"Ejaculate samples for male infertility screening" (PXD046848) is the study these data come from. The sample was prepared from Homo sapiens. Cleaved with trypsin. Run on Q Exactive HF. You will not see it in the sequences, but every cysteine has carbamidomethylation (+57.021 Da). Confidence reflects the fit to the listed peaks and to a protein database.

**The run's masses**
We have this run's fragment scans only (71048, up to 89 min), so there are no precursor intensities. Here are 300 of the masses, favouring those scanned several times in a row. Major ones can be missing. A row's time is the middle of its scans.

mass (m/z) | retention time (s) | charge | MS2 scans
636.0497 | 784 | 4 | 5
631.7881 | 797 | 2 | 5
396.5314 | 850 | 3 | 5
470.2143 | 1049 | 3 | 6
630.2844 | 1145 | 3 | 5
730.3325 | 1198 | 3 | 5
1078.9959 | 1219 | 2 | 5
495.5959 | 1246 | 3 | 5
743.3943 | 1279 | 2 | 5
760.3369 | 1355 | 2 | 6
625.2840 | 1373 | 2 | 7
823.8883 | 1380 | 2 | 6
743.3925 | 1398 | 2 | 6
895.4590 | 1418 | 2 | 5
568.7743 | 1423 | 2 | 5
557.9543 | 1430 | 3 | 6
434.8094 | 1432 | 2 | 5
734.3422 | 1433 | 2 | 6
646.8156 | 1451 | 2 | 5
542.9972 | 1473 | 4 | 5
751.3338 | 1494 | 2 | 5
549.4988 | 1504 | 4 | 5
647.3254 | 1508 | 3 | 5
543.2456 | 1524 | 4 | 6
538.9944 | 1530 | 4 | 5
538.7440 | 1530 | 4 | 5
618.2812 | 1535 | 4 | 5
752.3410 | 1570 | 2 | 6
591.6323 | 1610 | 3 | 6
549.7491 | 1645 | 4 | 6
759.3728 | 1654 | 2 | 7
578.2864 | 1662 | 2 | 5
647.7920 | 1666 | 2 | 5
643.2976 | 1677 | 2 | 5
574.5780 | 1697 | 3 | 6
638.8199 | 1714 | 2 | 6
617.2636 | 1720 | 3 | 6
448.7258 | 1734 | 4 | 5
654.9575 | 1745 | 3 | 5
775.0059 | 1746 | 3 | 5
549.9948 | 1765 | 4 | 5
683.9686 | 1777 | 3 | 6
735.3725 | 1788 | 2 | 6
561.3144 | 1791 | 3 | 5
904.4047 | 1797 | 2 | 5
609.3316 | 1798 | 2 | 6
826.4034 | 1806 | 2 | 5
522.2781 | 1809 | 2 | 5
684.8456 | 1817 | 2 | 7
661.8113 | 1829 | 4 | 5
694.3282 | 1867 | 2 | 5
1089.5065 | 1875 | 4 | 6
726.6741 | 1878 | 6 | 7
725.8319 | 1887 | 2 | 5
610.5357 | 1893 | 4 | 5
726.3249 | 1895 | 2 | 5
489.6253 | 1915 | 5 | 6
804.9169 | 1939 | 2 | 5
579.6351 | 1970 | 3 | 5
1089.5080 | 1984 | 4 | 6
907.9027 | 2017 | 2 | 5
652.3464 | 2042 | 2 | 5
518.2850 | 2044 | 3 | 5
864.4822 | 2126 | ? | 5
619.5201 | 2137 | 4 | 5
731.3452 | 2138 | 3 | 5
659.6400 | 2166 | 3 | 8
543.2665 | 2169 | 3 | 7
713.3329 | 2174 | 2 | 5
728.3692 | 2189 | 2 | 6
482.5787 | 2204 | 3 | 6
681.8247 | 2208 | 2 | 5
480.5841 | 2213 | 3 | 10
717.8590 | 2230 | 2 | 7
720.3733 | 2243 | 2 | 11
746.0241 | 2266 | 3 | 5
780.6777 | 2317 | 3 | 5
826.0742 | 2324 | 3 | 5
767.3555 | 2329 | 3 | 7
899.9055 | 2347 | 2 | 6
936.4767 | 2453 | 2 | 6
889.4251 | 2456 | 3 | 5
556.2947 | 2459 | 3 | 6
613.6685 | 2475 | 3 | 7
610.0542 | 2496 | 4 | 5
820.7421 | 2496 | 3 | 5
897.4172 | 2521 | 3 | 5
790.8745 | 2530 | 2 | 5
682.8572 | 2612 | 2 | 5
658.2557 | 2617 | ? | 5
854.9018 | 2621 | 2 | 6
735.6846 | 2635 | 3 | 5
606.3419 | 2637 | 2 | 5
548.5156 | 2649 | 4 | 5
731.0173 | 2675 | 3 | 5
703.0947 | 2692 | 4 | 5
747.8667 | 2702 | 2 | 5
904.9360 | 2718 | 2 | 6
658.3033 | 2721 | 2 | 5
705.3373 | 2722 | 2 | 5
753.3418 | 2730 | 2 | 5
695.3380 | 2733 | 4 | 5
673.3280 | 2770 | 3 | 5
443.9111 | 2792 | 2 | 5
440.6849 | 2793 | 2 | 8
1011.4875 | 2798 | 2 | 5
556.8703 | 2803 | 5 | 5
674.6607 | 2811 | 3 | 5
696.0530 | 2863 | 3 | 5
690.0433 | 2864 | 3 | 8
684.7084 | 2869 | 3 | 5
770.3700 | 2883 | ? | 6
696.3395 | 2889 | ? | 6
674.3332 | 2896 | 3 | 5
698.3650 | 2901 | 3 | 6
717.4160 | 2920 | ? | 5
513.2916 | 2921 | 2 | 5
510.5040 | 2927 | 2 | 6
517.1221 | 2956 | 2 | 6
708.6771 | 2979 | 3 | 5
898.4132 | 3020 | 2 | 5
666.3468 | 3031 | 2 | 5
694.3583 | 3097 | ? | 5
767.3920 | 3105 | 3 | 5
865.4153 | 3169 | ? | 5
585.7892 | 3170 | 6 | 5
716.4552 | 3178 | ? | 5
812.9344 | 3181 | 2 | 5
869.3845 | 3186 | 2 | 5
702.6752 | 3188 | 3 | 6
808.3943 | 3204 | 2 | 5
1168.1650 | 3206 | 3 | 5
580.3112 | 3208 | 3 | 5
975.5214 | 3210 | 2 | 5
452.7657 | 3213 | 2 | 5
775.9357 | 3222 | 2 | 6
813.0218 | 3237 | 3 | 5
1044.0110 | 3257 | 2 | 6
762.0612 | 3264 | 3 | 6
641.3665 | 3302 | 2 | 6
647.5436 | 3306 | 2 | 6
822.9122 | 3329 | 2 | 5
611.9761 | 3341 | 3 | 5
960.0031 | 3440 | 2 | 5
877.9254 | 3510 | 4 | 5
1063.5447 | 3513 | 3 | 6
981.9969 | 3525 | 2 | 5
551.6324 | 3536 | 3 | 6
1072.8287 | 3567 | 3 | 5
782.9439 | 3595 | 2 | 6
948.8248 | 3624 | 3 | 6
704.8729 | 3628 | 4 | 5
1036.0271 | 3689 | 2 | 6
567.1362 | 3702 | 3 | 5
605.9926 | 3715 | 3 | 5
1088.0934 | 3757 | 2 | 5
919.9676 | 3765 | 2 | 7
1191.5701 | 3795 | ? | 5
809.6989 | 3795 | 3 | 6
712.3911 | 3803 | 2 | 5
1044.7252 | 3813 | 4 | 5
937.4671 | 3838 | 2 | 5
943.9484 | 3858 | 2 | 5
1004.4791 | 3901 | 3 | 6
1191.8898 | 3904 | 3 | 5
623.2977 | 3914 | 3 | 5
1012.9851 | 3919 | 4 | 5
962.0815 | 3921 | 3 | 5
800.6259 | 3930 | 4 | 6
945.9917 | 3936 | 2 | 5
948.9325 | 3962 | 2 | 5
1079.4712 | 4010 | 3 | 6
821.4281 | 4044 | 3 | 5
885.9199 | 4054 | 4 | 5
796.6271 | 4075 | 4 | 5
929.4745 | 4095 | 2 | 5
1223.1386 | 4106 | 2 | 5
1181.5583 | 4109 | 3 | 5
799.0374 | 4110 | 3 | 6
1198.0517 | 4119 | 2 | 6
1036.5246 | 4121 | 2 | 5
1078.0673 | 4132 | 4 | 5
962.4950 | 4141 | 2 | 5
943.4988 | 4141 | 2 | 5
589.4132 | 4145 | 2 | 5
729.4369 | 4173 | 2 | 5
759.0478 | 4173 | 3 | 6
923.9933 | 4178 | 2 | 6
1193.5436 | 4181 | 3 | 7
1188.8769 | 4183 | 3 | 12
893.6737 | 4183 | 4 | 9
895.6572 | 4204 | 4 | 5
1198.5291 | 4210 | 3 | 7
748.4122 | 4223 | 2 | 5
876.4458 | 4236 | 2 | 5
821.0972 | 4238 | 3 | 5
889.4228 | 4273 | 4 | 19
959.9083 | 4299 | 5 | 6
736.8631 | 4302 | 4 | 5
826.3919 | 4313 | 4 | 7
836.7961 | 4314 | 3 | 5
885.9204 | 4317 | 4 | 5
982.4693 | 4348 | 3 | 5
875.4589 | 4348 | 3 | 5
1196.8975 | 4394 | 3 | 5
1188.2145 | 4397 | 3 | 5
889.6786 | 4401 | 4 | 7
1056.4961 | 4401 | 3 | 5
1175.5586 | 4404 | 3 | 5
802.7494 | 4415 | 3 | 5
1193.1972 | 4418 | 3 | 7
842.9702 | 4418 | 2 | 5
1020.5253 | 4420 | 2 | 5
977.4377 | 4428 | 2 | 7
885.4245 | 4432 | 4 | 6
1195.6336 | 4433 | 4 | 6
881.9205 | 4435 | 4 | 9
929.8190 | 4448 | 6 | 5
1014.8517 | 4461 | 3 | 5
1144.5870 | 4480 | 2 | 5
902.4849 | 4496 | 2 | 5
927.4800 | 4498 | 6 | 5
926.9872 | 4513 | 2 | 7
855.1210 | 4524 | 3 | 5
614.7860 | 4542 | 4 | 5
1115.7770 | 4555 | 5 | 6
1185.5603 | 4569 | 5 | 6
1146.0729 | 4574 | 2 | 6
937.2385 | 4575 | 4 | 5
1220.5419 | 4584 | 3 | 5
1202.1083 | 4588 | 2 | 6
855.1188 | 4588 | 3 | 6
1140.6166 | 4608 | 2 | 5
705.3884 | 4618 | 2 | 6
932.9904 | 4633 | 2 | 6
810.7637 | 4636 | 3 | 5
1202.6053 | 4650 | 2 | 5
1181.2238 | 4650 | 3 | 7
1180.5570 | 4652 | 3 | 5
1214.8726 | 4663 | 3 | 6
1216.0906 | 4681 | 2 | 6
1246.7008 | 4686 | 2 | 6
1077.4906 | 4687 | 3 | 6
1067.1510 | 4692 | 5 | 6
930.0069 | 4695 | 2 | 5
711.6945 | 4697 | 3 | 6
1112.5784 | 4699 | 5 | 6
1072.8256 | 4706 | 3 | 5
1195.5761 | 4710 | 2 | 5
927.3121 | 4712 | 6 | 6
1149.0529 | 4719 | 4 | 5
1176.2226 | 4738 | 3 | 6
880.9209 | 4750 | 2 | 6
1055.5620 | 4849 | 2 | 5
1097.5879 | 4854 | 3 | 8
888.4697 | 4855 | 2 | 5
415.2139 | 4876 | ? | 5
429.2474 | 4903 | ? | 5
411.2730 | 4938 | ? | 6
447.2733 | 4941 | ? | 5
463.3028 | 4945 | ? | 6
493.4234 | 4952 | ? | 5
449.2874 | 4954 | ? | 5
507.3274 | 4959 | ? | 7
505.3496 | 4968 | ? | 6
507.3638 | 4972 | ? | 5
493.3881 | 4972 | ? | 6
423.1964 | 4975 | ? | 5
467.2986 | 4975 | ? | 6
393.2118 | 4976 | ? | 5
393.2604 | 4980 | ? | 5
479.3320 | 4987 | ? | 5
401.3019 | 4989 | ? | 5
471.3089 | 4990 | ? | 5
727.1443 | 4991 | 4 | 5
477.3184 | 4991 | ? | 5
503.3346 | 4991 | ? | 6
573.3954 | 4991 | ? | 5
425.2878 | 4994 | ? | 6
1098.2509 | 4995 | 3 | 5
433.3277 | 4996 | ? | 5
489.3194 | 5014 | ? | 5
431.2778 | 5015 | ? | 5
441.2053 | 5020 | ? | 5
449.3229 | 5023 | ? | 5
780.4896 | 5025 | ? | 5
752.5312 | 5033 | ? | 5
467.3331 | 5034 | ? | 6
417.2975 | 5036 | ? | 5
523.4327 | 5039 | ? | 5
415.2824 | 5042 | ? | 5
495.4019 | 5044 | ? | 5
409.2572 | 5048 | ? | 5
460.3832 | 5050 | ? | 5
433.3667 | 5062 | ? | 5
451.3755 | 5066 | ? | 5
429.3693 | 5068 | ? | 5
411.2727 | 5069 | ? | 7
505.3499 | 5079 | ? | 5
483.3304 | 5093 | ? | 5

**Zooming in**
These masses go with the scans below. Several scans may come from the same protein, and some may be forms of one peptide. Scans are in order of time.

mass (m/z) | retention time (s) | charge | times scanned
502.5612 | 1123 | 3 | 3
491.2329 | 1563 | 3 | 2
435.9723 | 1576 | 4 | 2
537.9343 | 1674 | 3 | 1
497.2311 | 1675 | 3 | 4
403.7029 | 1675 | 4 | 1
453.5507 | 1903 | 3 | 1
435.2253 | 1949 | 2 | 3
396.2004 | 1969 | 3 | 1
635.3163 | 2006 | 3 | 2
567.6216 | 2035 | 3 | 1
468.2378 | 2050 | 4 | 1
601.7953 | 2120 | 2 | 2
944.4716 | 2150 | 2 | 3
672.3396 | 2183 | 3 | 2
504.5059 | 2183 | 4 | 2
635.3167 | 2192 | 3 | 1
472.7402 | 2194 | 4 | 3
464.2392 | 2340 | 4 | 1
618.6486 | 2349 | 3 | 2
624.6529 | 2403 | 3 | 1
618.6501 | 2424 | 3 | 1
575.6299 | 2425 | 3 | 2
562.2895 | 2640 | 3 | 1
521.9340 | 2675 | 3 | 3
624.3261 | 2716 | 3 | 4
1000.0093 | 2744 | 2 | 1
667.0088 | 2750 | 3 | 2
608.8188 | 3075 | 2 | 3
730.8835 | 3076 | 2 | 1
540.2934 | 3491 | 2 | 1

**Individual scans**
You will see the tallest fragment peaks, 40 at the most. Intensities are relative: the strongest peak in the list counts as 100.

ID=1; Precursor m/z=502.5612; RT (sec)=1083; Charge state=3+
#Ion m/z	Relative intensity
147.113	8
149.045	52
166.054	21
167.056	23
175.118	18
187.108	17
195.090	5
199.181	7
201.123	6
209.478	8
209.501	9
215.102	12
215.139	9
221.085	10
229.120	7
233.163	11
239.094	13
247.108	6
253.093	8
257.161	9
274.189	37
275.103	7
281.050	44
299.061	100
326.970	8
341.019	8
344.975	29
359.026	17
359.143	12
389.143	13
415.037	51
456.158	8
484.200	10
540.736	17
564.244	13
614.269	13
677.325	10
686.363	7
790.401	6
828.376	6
Matched peaks: [(166.054, "y1"), (686.363, "b6"), (614.269, "b11(2+)"), (215.139, "y2-64"), (233.163, "a2")]
Potential peptides:
#1 FLRPGDDSSHDLM[Oxidation], 0.65
Source protein: Prostate-specific antigen (KLK3, P07288), if the peptide is right

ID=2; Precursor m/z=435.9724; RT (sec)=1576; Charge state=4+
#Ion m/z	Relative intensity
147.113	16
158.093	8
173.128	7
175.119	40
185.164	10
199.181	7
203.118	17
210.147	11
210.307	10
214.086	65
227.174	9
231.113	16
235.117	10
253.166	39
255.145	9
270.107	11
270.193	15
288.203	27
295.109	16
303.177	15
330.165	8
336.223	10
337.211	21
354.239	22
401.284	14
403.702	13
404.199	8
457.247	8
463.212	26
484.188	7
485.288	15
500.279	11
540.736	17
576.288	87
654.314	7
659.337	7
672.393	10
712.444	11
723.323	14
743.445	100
Matched peaks: [(175.119, "y1"), (288.203, "y2"), (401.284, "y3"), (457.247, "y7(2+)"), (270.193, "b2"), (654.314, "b6"), (540.736, "b10(2+)"), (158.093, "y1-17"), (253.166, "b2-17"), (270.107, "int PGD")]
Potential peptides:
#1 LRPGDDSSHDLM[Oxidation]LLR, 0.99
Source protein: Prostate-specific antigen (KLK3, P07288)

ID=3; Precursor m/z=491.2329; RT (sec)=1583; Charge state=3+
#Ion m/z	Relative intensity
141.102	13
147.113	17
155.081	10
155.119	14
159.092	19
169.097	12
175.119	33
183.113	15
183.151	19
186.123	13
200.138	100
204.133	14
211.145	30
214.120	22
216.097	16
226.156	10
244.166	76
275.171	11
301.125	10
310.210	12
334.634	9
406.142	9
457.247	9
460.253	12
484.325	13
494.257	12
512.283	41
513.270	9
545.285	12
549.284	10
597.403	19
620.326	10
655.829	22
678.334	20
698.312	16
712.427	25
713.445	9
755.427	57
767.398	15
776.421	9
Compared with scan 2, the neutral mass is about 269.18 Da lighter. Recurring here: that scan's y1 and y7(2+). Shifted by that mass, divided by the ion's charge: scan 2's b10(2+) to 406.142 (b8(2+) here).
Matched peaks: [(175.119, "y1"), (776.421, "y6"), (457.247, "y7(2+)"), (155.081, "b2"), (406.142, "b8(2+)"), (597.403, "y5-64"), (712.427, "y6-64")]
Potential peptides:
#1 PGDDSSHDLM[Oxidation]LLR, 0.70
Source protein: Prostate-specific antigen (KLK3, P07288), if the peptide is right

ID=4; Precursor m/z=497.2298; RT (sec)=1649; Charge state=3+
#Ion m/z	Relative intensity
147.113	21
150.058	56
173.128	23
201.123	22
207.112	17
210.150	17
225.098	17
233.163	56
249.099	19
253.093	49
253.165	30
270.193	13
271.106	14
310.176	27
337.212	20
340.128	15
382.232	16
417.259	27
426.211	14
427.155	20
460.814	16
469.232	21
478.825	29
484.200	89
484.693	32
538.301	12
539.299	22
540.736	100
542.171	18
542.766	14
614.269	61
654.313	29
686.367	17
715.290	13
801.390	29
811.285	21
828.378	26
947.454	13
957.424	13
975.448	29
Matched peaks: [(150.058, "y1"), (417.259, "b3"), (801.390, "b7"), (975.448, "b9"), (614.269, "b11(2+)"), (233.163, "a2"), (947.454, "a9"), (426.211, "int RPGD"), (427.155, "int DSSH")]
Potential peptides:
#1 FLRPGDDSSHDLM, 0.99
Source protein: Prostate-specific antigen (KLK3, P07288)

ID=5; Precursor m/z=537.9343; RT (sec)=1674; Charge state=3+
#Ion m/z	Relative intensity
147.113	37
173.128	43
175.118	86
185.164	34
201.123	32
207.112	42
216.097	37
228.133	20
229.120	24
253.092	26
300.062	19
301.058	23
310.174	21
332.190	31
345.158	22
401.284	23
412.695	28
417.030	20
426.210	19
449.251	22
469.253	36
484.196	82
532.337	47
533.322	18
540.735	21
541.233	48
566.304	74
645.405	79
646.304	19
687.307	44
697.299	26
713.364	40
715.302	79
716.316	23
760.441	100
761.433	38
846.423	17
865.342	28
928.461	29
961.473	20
Matched peaks: [(175.118, "y1"), (401.284, "y3"), (532.337, "y4"), (645.405, "y5"), (760.441, "y6"), (449.251, "y7(2+)"), (426.210, "b4"), (541.233, "b5"), (715.302, "b7"), (484.196, "b9(2+)"), (540.735, "b10(2+)"), (697.299, "b7-18"), (687.307, "a7"), (201.123, "int DL-28"), (229.120, "int DL"), (253.092, "int HD")]
Potential peptides:
#1 RPGDDSSHDLMLLR, 0.99
Source protein: Prostate-specific antigen (KLK3, P07288)

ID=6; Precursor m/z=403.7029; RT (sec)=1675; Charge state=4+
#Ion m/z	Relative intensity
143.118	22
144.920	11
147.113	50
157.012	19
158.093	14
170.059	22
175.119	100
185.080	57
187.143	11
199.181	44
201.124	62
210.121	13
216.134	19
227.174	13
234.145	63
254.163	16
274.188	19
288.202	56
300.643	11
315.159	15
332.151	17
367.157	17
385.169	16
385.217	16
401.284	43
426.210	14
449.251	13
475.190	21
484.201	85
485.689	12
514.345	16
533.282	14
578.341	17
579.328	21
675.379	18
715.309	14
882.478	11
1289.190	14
The same neutral mass as scan 5, in a different charge state and at about the same time. Shared peaks include scan 5's b4, b7, b9(2+), y1, y3 and y7(2+).
Matched peaks: [(175.119, "y1"), (288.202, "y2"), (401.284, "y3"), (449.251, "y7(2+)"), (254.163, "b2"), (426.210, "b4"), (715.309, "b7"), (484.201, "b9(2+)"), (158.093, "y1-17"), (475.190, "b9-18(2+)")]
Potential peptides:
#1 RPGDDSSHDLMLLR, 0.99
Source protein: Prostate-specific antigen (KLK3, P07288)

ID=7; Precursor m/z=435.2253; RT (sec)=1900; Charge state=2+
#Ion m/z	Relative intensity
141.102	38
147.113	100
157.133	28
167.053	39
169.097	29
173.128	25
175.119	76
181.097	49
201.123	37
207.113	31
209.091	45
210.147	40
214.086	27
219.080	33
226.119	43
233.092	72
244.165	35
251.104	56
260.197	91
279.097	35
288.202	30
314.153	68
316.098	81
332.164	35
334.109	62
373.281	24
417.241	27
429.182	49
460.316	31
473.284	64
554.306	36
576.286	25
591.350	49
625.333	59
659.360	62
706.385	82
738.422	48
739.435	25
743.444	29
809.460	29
Matched peaks: [(147.113, "y1"), (260.197, "y2"), (373.281, "y3"), (460.316, "y4"), (591.350, "y5"), (706.385, "y6"), (279.097, "b2"), (251.104, "a2"), (314.153, "int MSL-18"), (316.098, "int DMS-18"), (332.164, "int MSL"), (334.109, "int DMS")]
Potential peptides:
#1 YDMSLLK, 0.99
Source protein: Prostate-specific antigen (KLK3, P07288)

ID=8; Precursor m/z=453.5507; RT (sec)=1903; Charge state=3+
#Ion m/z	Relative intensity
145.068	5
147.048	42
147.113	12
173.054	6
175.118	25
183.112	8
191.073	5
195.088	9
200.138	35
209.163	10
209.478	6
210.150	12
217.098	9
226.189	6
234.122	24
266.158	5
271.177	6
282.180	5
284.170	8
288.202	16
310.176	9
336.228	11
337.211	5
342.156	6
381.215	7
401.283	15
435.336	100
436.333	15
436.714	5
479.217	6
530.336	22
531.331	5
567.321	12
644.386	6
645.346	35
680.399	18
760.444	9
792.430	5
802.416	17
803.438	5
Against scan 5, this peptide measures about 253.15 Da lighter. Recurring here: that scan's y1, y3 and y6. Moved by the same mass: scan 5's b4 to 173.054 (b2 here).
Matched peaks: [(175.118, "y1"), (288.202, "y2"), (401.283, "y3"), (760.444, "y6"), (173.054, "b2"), (271.177, "y2-17")]
Potential peptides:
#1 GDDSSHDLMLLR, 0.85
Source protein: Prostate-specific antigen (KLK3, P07288)

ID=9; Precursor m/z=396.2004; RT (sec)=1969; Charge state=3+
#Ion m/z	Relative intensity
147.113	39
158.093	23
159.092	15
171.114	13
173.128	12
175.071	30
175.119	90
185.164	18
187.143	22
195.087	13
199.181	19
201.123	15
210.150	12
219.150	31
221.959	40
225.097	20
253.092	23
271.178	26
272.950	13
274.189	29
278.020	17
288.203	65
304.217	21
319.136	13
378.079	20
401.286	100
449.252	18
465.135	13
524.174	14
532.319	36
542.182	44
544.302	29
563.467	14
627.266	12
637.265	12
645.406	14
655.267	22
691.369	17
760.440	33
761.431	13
Against scan 8, this peptide measures about 172.05 Da lighter. Recurring here: that scan's y1, y2, y3 and y6.
Matched peaks: [(175.119, "y1"), (288.203, "y2"), (401.286, "y3"), (645.406, "y5"), (760.440, "y6"), (449.252, "y7(2+)"), (542.182, "b5"), (655.267, "b6"), (158.093, "y1-17"), (271.178, "y2-17"), (524.174, "b5-18"), (319.136, "b6-18(2+)"), (175.071, "a2"), (225.097, "int SH"), (253.092, "int HD")]
Potential peptides:
#1 DSSHDLMLLR, 0.99
Source protein: Prostate-specific antigen (KLK3, P07288) (or a close relative)

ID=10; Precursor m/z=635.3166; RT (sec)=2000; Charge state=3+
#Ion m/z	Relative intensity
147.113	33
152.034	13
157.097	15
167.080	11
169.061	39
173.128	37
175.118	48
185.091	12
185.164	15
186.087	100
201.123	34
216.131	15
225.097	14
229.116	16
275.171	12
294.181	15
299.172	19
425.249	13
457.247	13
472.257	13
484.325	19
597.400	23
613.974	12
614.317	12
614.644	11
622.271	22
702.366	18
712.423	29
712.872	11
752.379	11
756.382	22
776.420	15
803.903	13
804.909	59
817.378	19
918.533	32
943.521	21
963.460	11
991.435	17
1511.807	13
Matched peaks: [(175.118, "y1"), (776.420, "y6"), (457.247, "y7(2+)"), (702.366, "b6"), (817.378, "b7"), (991.435, "b9"), (622.271, "b11(2+)"), (597.400, "y5-64"), (425.249, "y7-64(2+)")]
Potential peptides:
#1 FLRP[Oxidation]GDDSSHDLM[Oxidation]LLR, 0.35
Source protein: Prostate-specific antigen (KLK3, P07288), if the peptide is right

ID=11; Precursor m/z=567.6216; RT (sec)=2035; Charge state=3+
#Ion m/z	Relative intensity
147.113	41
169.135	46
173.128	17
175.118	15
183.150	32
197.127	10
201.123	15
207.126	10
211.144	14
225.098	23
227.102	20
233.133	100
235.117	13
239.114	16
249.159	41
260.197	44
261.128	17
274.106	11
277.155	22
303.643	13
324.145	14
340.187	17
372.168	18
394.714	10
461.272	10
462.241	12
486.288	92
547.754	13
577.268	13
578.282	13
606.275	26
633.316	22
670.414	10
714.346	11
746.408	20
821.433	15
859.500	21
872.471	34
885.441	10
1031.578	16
Matched peaks: [(147.113, "y1"), (260.197, "y2"), (885.441, "y7"), (225.098, "b2"), (372.168, "b3"), (235.117, "b4(2+)"), (606.275, "b5"), (303.643, "b5(2+)"), (547.754, "b9(2+)"), (1031.578, "y9-64"), (578.282, "a5")]
Potential peptides:
#1 HSFPHPLYDM[Oxidation]SLLK, 0.99
Source protein: Prostate-specific antigen (KLK3, P07288)

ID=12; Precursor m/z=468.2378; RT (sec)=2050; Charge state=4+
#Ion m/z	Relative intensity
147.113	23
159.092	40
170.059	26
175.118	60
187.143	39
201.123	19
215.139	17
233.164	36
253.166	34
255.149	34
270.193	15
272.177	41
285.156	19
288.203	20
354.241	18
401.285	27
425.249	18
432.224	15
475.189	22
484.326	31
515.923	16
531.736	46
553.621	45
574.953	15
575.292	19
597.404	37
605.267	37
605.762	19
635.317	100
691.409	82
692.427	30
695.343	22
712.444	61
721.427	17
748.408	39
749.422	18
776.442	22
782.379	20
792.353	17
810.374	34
Matched peaks: [(175.118, "y1"), (288.203, "y2"), (401.285, "y3"), (776.442, "y6"), (574.953, "y15(3+)"), (605.267, "b11(2+)"), (270.193, "y2-18"), (484.326, "y4-64"), (597.404, "y5-64"), (233.164, "a2"), (575.292, "y15(3+) M+1")]
Potential peptides:
#1 FLRPGD[Dehydrated]DSSHDLM[Oxidation]LLR, 0.10
#2 FLRPGDD[Dehydrated]SSHDLM[Oxidation]LLR, 0.10
#3 FLRPGDDS[Dehydrated]SHDLM[Oxidation]LLR, 0.10
#4 FLRPGDDSS[Dehydrated]HDLM[Oxidation]LLR, 0.10
Too few site-determining ions to place the modification firmly.
Source protein: Prostate-specific antigen (KLK3, P07288), if the peptide is right

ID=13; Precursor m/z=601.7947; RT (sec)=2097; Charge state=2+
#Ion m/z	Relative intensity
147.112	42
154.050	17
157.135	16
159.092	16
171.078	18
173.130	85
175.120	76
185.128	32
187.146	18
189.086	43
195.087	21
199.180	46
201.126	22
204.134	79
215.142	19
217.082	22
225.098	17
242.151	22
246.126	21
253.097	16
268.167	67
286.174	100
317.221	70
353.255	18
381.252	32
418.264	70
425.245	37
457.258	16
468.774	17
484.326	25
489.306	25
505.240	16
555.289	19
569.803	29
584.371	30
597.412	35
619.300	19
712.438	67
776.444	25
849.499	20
Against scan 9, this peptide measures about 16.00 Da heavier. Recurring here: that scan's y1. Moved by the same mass, divided by the ion's charge: scan 9's y6 to 776.444, y7(2+) to 457.258.
Matched peaks: [(175.120, "y1"), (776.444, "y6"), (457.258, "y7(2+)"), (484.326, "y4-64"), (597.412, "y5-64"), (712.438, "y6-64"), (849.499, "y7-64")]
Potential peptides:
#1 DSSHDLM[Oxidation]LLR, 0.55
Source protein: Prostate-specific antigen (KLK3, P07288) (or a close relative), if the peptide is right

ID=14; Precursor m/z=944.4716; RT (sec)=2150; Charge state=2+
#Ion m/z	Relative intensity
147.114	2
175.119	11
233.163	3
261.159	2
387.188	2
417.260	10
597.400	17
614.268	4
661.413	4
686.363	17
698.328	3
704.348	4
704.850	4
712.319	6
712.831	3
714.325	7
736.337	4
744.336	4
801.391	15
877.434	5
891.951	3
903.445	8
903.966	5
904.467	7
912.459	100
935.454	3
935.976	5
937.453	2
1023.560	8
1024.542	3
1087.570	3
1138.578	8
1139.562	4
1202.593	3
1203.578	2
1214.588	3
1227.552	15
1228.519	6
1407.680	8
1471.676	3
Relative to scan 2, the neutral mass is about 147.07 Da heavier. The peaks in common include that scan's y1. Moved by the same mass, divided by the ion's charge: that scan's b2 to 417.260 (b3 here), b6 to 801.391 (b7 here), b10(2+) to 614.268 (b11(2+) here).
Matched peaks: [(175.119, "y1"), (661.413, "y5"), (1087.570, "y9"), (1202.593, "y10"), (1471.676, "y13"), (736.337, "y13(2+)"), (261.159, "b2"), (417.260, "b3"), (686.363, "b6"), (801.391, "b7"), (1227.552, "b11"), (614.268, "b11(2+)"), (744.336, "b13(2+)"), (1023.560, "y9-64"), (1407.680, "y13-64"), (704.348, "y13-64(2+)"), (233.163, "a2"), (935.454, "parent-18(2+)"), (935.976, "parent-17(2+)"), (704.850, "y13-64(2+) M+1")]
Potential peptides:
#1 FLRPGDDSSHDLM[Oxidation]LLR, 0.90
Source protein: Prostate-specific antigen (KLK3, P07288)

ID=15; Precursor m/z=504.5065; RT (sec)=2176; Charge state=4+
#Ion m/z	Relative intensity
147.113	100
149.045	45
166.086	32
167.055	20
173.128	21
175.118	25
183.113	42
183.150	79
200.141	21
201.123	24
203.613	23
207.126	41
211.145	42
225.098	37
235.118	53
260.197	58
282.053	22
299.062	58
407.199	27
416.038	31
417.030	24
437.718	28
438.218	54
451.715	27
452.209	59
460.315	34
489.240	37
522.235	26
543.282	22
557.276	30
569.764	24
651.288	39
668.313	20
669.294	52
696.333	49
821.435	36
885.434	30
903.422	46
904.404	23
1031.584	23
Compared with scan 11, this peptide measures about 314.15 Da heavier. Shared peaks include scan 11's y1, y2 and y7.
Matched peaks: [(147.113, "y1"), (260.197, "y2"), (460.315, "y4"), (885.434, "y7"), (821.435, "y7-64"), (1031.584, "y9-64"), (522.235, "b5-17"), (668.313, "b6-18"), (669.294, "b6-17"), (903.422, "b8-17"), (451.715, "b8-18(2+)"), (452.209, "b8-17(2+)"), (557.276, "b10-17(2+)"), (696.333, "b12-17(2+)"), (200.141, "a2")]
Potential peptides:
#1 QVSHSFPHPLYDM[Oxidation]SLLK, 0.85
Source protein: Prostate-specific antigen (KLK3, P07288)

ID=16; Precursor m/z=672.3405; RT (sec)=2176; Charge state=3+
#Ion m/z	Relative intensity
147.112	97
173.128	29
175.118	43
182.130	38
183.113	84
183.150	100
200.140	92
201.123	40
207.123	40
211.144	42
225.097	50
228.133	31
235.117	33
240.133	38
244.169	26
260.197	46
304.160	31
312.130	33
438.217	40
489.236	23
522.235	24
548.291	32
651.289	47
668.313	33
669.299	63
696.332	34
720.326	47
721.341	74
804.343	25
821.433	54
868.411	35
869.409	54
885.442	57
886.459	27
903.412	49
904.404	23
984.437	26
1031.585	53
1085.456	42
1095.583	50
The same neutral mass as scan 15, in a different charge state and at about the same time. The peaks in common include that scan's y1, y2 and y7.
Matched peaks: [(147.112, "y1"), (260.197, "y2"), (885.442, "y7"), (1095.583, "y9"), (548.291, "y9(2+)"), (228.133, "b2"), (868.411, "y7-17"), (522.235, "b5-17"), (668.313, "b6-18"), (669.299, "b6-17"), (903.412, "b8-17"), (696.332, "b12-17(2+)"), (869.409, "b15-18(2+)"), (200.140, "a2"), (312.130, "int SHS"), (489.236, "int PLYD")]
Potential peptides:
#1 QVSHSFPHPLYDM[Oxidation]SLLK, 0.90
Source protein: Prostate-specific antigen (KLK3, P07288)

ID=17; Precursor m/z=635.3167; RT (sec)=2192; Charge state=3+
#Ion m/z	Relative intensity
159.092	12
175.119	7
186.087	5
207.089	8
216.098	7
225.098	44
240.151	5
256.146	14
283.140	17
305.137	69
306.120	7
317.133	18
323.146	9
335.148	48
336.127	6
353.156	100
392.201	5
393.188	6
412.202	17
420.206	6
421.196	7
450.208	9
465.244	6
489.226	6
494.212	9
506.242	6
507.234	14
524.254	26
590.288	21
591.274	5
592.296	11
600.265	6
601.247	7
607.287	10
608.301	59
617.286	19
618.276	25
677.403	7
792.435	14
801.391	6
Matched peaks: [(175.119, "y1"), (677.403, "y5"), (792.435, "y6"), (465.244, "y7(2+)"), (801.391, "b7")]
Potential peptides:
#1 FLRPGDDSSHDLM[Dioxidation]LLR, 0.40
Source protein: Prostate-specific antigen (KLK3, P07288), if the peptide is right

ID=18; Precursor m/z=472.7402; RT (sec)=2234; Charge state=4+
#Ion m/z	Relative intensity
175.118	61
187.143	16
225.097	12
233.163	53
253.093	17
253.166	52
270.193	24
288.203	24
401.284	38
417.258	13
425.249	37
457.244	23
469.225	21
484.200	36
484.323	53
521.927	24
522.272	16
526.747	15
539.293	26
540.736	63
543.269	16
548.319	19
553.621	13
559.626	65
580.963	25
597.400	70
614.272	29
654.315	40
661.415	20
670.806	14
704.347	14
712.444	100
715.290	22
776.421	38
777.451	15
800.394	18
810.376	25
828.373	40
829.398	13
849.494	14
The same neutral mass as scan 14, at another charge. The peaks in common include scan 14's b3, b11(2+), y1 and y5.
Matched peaks: [(175.118, "y1"), (288.203, "y2"), (401.284, "y3"), (548.319, "y4"), (661.415, "y5"), (776.421, "y6"), (457.244, "y7(2+)"), (543.269, "y14(3+)"), (580.963, "y15(3+)"), (417.258, "b3"), (614.272, "b11(2+)"), (670.806, "b12(2+)"), (270.193, "y2-18"), (484.323, "y4-64"), (849.494, "y7-64"), (425.249, "y7-64(2+)"), (233.163, "a2")]
Potential peptides:
#1 FLRPGDDSSHDLM[Oxidation]LLR, 0.99
Source protein: Prostate-specific antigen (KLK3, P07288)

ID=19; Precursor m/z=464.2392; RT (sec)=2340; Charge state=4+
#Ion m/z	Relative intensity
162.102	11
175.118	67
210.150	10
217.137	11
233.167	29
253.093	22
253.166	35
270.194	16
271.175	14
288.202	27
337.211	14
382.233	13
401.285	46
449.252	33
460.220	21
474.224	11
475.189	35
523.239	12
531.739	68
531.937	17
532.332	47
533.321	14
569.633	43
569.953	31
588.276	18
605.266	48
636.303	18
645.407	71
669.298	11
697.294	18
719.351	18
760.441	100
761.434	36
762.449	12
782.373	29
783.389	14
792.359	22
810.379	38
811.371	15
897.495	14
Matched peaks: [(175.118, "y1"), (288.202, "y2"), (401.285, "y3"), (532.332, "y4"), (645.407, "y5"), (760.441, "y6"), (897.495, "y7"), (449.252, "y7(2+)"), (719.351, "y13(2+)"), (531.937, "y14(3+)"), (569.633, "y15(3+)"), (783.389, "b7"), (605.266, "b11(2+)"), (270.194, "y2-18"), (271.175, "y2-17"), (233.167, "a2"), (253.093, "int HD")]
Potential peptides:
#1 FLRPGD[Dehydrated]DSSHDLMLLR, 0.35
#2 FLRPGDD[Dehydrated]SSHDLMLLR, 0.35
#3 FLRPGDDS[Dehydrated]SHDLMLLR, 0.10
#4 FLRPGDDSS[Dehydrated]HDLMLLR, 0.10
Too few site-determining ions to place the modification firmly.
Source protein: Prostate-specific antigen (KLK3, P07288)

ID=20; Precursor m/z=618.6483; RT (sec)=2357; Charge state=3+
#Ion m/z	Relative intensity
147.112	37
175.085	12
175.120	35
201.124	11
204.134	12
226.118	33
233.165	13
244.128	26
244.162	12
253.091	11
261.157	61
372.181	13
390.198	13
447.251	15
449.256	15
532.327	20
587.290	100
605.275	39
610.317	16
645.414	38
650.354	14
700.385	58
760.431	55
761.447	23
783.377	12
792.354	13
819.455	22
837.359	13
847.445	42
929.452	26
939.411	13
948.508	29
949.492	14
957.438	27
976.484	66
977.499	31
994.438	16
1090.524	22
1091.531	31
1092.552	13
Matched peaks: [(175.120, "y1"), (532.327, "y4"), (645.414, "y5"), (760.431, "y6"), (449.256, "y7(2+)"), (261.157, "b2"), (783.377, "b7"), (957.438, "b9"), (605.275, "b11(2+)"), (233.165, "a2"), (929.452, "a9")]
Potential peptides:
#1 FLRPGD[Dehydrated]DSSHDLMLLR, 0.20
#2 FLRPGDD[Dehydrated]SSHDLMLLR, 0.20
Too few site-determining ions to place the modification firmly.
Source protein: Prostate-specific antigen (KLK3, P07288), if the peptide is right

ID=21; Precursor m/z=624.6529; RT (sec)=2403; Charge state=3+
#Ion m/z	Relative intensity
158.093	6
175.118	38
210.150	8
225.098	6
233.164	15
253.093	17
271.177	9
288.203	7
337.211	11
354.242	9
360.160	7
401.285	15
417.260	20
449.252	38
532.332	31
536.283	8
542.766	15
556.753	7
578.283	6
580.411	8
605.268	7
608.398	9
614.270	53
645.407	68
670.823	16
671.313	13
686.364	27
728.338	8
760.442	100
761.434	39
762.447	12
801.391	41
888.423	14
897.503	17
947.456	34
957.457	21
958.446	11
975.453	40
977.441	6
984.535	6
Against scan 14, the neutral mass is about 15.99 Da lighter. Shared peaks include scan 14's b3, b6, b7, b11(2+) and y1. Shifted by that mass, divided by the ion's charge: scan 14's y5 to 645.407, y13(2+) to 728.338.
Matched peaks: [(175.118, "y1"), (288.203, "y2"), (401.285, "y3"), (532.332, "y4"), (645.407, "y5"), (760.442, "y6"), (897.503, "y7"), (449.252, "y7(2+)"), (984.535, "y8"), (536.283, "y9(2+)"), (728.338, "y13(2+)"), (417.260, "b3"), (686.364, "b6"), (801.391, "b7"), (888.423, "b8"), (975.453, "b9"), (556.753, "b10(2+)"), (614.270, "b11(2+)"), (670.823, "b12(2+)"), (158.093, "y1-17"), (271.177, "y2-17"), (671.313, "y12-17(2+)"), (957.457, "b9-18"), (605.268, "b11-18(2+)"), (233.164, "a2"), (947.456, "a9"), (225.098, "int SH"), (253.093, "int HD"), (360.160, "int DLM")]
Potential peptides:
#1 FLRPGDDSSHDLMLLR, 0.99
Source protein: Prostate-specific antigen (KLK3, P07288)

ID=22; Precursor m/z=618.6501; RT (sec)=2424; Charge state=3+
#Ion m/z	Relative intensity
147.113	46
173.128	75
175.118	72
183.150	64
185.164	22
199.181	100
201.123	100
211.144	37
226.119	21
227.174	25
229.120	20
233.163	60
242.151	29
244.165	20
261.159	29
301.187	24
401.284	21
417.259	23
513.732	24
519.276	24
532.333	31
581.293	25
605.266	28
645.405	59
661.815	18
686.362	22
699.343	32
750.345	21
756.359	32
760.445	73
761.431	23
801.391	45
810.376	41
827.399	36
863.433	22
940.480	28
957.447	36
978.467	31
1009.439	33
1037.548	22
Matched peaks: [(175.118, "y1"), (401.284, "y3"), (532.333, "y4"), (645.405, "y5"), (760.445, "y6"), (261.159, "b2"), (417.259, "b3"), (686.362, "b6"), (801.391, "b7"), (957.447, "b9"), (605.266, "b11(2+)"), (661.815, "b12(2+)"), (233.163, "a2")]
Potential peptides:
#1 FLRPGDDSS[Dehydrated]HDLMLLR, 0.45
#2 FLRPGDDS[Dehydrated]SHDLMLLR, 0.45
Too few site-determining ions to place the modification firmly.
Source protein: Prostate-specific antigen (KLK3, P07288)

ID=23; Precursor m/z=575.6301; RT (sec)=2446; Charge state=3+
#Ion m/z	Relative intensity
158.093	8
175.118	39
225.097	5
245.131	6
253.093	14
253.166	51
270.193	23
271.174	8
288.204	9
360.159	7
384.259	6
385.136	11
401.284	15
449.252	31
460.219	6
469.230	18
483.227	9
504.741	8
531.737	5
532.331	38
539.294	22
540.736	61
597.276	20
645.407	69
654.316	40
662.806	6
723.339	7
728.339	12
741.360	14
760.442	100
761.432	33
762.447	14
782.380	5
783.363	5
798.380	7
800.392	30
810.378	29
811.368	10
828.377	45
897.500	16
Compared with scan 2, this peptide measures about 15.99 Da lighter. The peaks in common include that scan's b2, b6, b10(2+), y1, y2 and y3. Shifted by that mass, divided by the ion's charge: that scan's y7(2+) to 449.252.
Matched peaks: [(175.118, "y1"), (288.204, "y2"), (401.284, "y3"), (532.331, "y4"), (645.407, "y5"), (760.442, "y6"), (897.500, "y7"), (449.252, "y7(2+)"), (728.339, "y13(2+)"), (270.193, "b2"), (539.294, "b5"), (654.316, "b6"), (741.360, "b7"), (828.377, "b8"), (483.227, "b9(2+)"), (540.736, "b10(2+)"), (597.276, "b11(2+)"), (662.806, "b12(2+)"), (158.093, "y1-17"), (271.174, "y2-17"), (384.259, "y3-17"), (253.166, "b2-17"), (723.339, "b7-18"), (810.378, "b8-18"), (811.368, "b8-17"), (531.737, "b10-18(2+)"), (800.392, "a8"), (225.097, "int SH"), (245.131, "int LM"), (253.093, "int HD"), (360.159, "int DLM"), (385.136, "int PGDD")]
Potential peptides:
#1 LRPGDDSSHDLMLLR, 0.99
Source protein: Prostate-specific antigen (KLK3, P07288)

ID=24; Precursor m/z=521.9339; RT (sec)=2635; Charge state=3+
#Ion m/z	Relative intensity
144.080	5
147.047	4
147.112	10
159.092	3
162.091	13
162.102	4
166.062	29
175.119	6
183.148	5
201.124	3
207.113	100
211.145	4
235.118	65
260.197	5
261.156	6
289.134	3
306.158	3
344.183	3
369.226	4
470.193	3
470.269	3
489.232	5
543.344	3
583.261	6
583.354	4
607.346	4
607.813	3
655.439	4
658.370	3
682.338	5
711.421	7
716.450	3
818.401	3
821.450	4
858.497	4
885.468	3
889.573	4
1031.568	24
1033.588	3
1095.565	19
Matched peaks: [(147.112, "y1"), (260.197, "y2"), (607.346, "y5"), (1095.565, "y9"), (607.813, "y10-18(2+)"), (207.113, "a2"), (489.232, "int PLYD")]
Potential peptides:
#1 SFPHPLYDM[Oxidation]SLLK, 0.35
Source protein: Prostate-specific antigen (KLK3, P07288), if the peptide is right

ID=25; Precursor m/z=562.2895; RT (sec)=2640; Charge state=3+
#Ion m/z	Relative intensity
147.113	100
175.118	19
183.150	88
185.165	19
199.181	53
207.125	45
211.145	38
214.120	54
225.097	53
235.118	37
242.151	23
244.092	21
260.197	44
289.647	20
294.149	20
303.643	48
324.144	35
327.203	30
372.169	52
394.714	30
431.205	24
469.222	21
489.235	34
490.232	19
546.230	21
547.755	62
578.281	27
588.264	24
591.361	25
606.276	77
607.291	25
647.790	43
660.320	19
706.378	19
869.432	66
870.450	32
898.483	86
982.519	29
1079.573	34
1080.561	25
Compared with scan 11, this peptide measures about 16.00 Da lighter. The peaks in common include that scan's b2, b3, b5, b5(2+), b9(2+), y1 and y2. Moved by the same mass: that scan's y7 to 869.432.
Matched peaks: [(147.113, "y1"), (260.197, "y2"), (591.361, "y5"), (706.378, "y6"), (869.432, "y7"), (982.519, "y8"), (1079.573, "y9"), (225.097, "b2"), (372.169, "b3"), (469.222, "b4"), (606.276, "b5"), (303.643, "b5(2+)"), (547.755, "b9(2+)"), (588.264, "b5-18"), (647.790, "b11-18(2+)"), (578.281, "a5"), (183.150, "int PL-28"), (207.125, "int PH-28"), (211.145, "int PL"), (235.118, "int PH"), (489.235, "int PLYD")]
Potential peptides:
#1 HSFPHPLYDMSLLK, 0.99
Source protein: Prostate-specific antigen (KLK3, P07288)

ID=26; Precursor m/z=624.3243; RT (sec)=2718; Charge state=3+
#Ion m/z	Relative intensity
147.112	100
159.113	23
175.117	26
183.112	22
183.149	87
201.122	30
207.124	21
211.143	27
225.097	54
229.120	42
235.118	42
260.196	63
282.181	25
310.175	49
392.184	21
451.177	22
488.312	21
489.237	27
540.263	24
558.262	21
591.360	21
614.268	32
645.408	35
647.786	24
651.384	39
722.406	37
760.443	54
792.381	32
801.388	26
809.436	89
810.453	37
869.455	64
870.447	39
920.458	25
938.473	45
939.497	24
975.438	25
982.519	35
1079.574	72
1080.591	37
Against scan 25, this peptide measures about 186.10 Da heavier. Recurring here: that scan's y1, y2, y5, y8 and y9. Moved by the same mass: that scan's b3 to 558.262 (b5 here), b5 to 792.381 (b7 here).
Matched peaks: [(147.112, "y1"), (260.196, "y2"), (591.360, "y5"), (869.455, "y7"), (982.519, "y8"), (1079.574, "y9"), (558.262, "b5"), (792.381, "b7"), (540.263, "b5-18"), (159.113, "a2"), (489.237, "int PLYD")]
Potential peptides:
#1 VSHSFPHPLYDMSLLK, 0.90
Source protein: Prostate-specific antigen (KLK3, P07288)

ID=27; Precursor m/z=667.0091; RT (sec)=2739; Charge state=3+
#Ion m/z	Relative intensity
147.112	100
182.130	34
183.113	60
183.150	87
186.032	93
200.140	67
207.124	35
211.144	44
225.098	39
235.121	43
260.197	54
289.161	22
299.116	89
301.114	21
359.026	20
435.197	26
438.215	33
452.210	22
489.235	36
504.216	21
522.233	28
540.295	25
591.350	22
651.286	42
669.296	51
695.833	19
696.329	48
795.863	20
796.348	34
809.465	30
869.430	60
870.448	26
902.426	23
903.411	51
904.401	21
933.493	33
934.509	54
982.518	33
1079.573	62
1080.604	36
Against scan 15, the neutral mass is about 15.99 Da lighter. Shared peaks include that scan's y1 and y2. Shifted by that mass: scan 15's y7 to 869.430.
Matched peaks: [(147.112, "y1"), (260.197, "y2"), (591.350, "y5"), (869.430, "y7"), (982.518, "y8"), (1079.573, "y9"), (540.295, "y9(2+)"), (435.197, "b4-17"), (522.233, "b5-17"), (669.296, "b6-17"), (902.426, "b8-18"), (903.411, "b8-17"), (452.210, "b8-17(2+)"), (695.833, "b12-18(2+)"), (696.329, "b12-17(2+)"), (200.140, "a2"), (183.150, "int PL-28"), (211.144, "int PL"), (225.098, "int SH")]
Potential peptides:
#1 QVSHSFPHPLYDMSLLK, 0.90
Source protein: Prostate-specific antigen (KLK3, P07288)

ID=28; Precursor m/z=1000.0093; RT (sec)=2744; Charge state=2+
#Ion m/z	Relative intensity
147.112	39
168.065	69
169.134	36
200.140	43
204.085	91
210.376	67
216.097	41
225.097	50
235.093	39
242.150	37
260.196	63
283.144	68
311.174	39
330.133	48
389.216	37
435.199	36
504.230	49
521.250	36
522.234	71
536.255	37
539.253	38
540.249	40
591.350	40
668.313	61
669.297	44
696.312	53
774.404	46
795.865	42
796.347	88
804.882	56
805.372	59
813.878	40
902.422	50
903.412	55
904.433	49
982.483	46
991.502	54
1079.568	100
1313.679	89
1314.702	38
The same neutral mass as scan 27, at another charge and at about the same time. The peaks in common include that scan's y1, y2, y5 and y9.
Matched peaks: [(147.112, "y1"), (260.196, "y2"), (591.350, "y5"), (1079.568, "y9"), (1313.679, "y11"), (774.404, "y13(2+)"), (539.253, "b5"), (813.878, "b14(2+)"), (435.199, "b4-17"), (521.250, "b5-18"), (522.234, "b5-17"), (668.313, "b6-18"), (669.297, "b6-17"), (902.422, "b8-18"), (903.412, "b8-17"), (696.312, "b12-17(2+)"), (804.882, "b14-18(2+)"), (805.372, "b14-17(2+)"), (200.140, "a2"), (991.502, "parent-17(2+)"), (225.097, "int SH")]
Potential peptides:
#1 QVSHSFPHPLYDMSLLK, 0.99
Source protein: Prostate-specific antigen (KLK3, P07288)

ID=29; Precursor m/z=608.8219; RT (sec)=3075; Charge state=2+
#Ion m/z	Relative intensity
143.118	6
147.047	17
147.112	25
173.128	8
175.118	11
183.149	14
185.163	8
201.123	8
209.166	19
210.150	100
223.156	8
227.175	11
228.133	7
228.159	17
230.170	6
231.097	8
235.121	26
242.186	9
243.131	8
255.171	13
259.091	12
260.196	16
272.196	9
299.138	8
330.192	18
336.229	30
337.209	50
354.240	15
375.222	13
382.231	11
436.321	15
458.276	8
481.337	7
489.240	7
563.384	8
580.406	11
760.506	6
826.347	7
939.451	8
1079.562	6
Compared with scan 25, this peptide measures about 468.22 Da lighter. Recurring here: that scan's y1, y2 and y9.
Matched peaks: [(147.112, "y1"), (260.196, "y2"), (1079.562, "y9"), (235.121, "b2"), (242.186, "y2-18"), (330.192, "b3-18"), (826.347, "b7-18"), (939.451, "b8-18")]
Potential peptides:
#1 HPLYDMSLLK, 0.75
Source protein: Prostate-specific antigen (KLK3, P07288), if the peptide is right

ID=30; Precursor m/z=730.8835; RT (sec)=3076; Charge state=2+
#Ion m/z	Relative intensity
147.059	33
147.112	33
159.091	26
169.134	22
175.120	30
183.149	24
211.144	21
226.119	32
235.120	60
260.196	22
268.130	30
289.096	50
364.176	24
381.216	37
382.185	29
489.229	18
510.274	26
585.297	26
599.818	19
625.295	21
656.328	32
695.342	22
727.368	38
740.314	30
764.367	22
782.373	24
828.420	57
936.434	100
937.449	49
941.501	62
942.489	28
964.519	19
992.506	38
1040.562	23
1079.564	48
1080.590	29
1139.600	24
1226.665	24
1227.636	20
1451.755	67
Matched peaks: [(147.112, "y1"), (260.196, "y2"), (1079.564, "y9"), (382.185, "b3"), (964.519, "y8-18"), (599.818, "y10-18(2+)"), (364.176, "b3-18")]
Potential peptides:
#1 FPHPLYDMSLLK, 0.45
Source protein: Prostate-specific antigen (KLK3, P07288), if the peptide is right

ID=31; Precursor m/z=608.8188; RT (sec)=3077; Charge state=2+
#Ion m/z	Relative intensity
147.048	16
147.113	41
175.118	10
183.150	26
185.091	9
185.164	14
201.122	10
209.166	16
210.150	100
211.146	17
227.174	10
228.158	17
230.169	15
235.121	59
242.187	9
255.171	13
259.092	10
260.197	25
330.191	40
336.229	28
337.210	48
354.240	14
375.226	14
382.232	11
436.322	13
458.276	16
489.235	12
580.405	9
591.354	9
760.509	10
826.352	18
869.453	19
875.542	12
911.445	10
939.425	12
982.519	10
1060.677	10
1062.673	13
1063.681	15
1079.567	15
Relative to scan 7, the neutral mass is about 347.19 Da heavier. The peaks in common include that scan's y1, y2 and y5.
Matched peaks: [(147.113, "y1"), (260.197, "y2"), (591.354, "y5"), (869.453, "y7"), (982.519, "y8"), (1079.567, "y9"), (235.121, "b2"), (242.187, "y2-18"), (330.191, "b3-18"), (826.352, "b7-18"), (939.425, "b8-18"), (489.235, "int PLYD")]
Potential peptides:
#1 HPLYDMSLLK, 0.99
Source protein: Prostate-specific antigen (KLK3, P07288)

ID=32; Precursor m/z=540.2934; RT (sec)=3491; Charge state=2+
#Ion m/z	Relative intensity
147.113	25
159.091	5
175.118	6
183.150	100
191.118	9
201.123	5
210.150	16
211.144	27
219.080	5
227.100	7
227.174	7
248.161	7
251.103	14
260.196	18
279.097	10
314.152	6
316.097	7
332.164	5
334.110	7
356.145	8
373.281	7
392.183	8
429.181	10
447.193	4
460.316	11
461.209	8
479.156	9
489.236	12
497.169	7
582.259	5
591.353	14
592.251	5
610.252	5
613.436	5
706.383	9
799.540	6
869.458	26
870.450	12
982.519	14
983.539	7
Compared with scan 31, the neutral mass is about 137.05 Da lighter. The peaks in common include scan 31's y1, y2, y5, y7 and y8.
Matched peaks: [(147.113, "y1"), (260.196, "y2"), (373.281, "y3"), (460.316, "y4"), (591.353, "y5"), (706.383, "y6"), (869.458, "y7"), (982.519, "y8"), (211.144, "b2"), (489.236, "b4"), (183.150, "a2"), (201.123, "int SL"), (219.080, "int MS"), (227.174, "int LL"), (251.103, "int YD-28"), (279.097, "int YD"), (314.152, "int MSL-18"), (316.097, "int DMS-18"), (332.164, "int MSL"), (334.110, "int DMS"), (392.183, "int LYD"), (447.193, "int DMSL"), (497.169, "int YDMS")]
Potential peptides:
#1 PLYDMSLLK, 0.99
Source protein: Prostate-specific antigen (KLK3, P07288)

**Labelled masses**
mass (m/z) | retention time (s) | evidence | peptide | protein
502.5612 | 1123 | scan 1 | FLRPGDDSSHDLM[Oxidation] (uncertain) | KLK3, if the peptide is right
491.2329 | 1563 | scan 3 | PGDDSSHDLM[Oxidation]LLR (uncertain) | KLK3, if the peptide is right
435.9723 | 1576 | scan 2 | LRPGDDSSHDLM[Oxidation]LLR | KLK3
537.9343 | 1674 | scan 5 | RPGDDSSHDLMLLR | KLK3
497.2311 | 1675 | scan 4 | FLRPGDDSSHDLM | KLK3
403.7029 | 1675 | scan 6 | RPGDDSSHDLMLLR | KLK3
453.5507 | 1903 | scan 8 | GDDSSHDLMLLR | KLK3
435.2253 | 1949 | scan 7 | YDMSLLK | KLK3
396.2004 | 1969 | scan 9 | DSSHDLMLLR | KLK3 (or a close relative)
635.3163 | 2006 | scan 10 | FLRP[Oxidation]GDDSSHDLM[Oxidation]LLR (only a guess) | KLK3, if the peptide is right
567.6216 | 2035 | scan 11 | HSFPHPLYDM[Oxidation]SLLK | KLK3
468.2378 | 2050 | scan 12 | FLRPGD[Dehydrated]DSSHDLM[Oxidation]LLR (only a guess) | KLK3, if the peptide is right
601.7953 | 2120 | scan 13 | DSSHDLM[Oxidation]LLR (uncertain) | KLK3 (or a close relative), if the peptide is right
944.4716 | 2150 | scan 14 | FLRPGDDSSHDLM[Oxidation]LLR | KLK3
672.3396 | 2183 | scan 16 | QVSHSFPHPLYDM[Oxidation]SLLK | KLK3
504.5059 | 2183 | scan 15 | QVSHSFPHPLYDM[Oxidation]SLLK | KLK3
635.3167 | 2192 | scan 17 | FLRPGDDSSHDLM[Dioxidation]LLR (only a guess) | KLK3, if the peptide is right
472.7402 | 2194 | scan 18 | FLRPGDDSSHDLM[Oxidation]LLR | KLK3
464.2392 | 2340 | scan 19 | FLRPGD[Dehydrated]DSSHDLMLLR (site uncertain) | KLK3
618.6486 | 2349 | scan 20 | FLRPGD[Dehydrated]DSSHDLMLLR (only a guess) | KLK3, if the peptide is right
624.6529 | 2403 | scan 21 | FLRPGDDSSHDLMLLR | KLK3
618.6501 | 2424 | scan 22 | FLRPGDDSS[Dehydrated]HDLMLLR (site uncertain) | KLK3
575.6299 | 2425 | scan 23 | LRPGDDSSHDLMLLR | KLK3
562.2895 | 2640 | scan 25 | HSFPHPLYDMSLLK | KLK3
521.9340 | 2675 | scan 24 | SFPHPLYDM[Oxidation]SLLK (only a guess) | KLK3, if the peptide is right
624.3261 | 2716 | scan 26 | VSHSFPHPLYDMSLLK | KLK3
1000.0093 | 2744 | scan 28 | QVSHSFPHPLYDMSLLK | KLK3
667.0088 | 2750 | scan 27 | QVSHSFPHPLYDMSLLK | KLK3
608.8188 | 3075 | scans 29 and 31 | HPLYDMSLLK | KLK3
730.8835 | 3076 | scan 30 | FPHPLYDMSLLK (only a guess) | KLK3, if the peptide is right
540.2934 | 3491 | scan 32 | PLYDMSLLK | KLK3

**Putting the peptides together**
- Scans 2, 4, 5, 6, 7, 8, 9, 11, 14, 15, 16, 18, 19, 21, 22, 23, 25, 26, 27, 28, 31 and 32: 12 peptides of Prostate-specific antigen (KLK3, P07288). These scans cover residues 91-107 and 110-125 of its 261 residues. 1 of the peptides could also come from a close relative. Scans 1, 3, 10, 12, 13, 17, 20, 24, 29 and 30 may belong here too.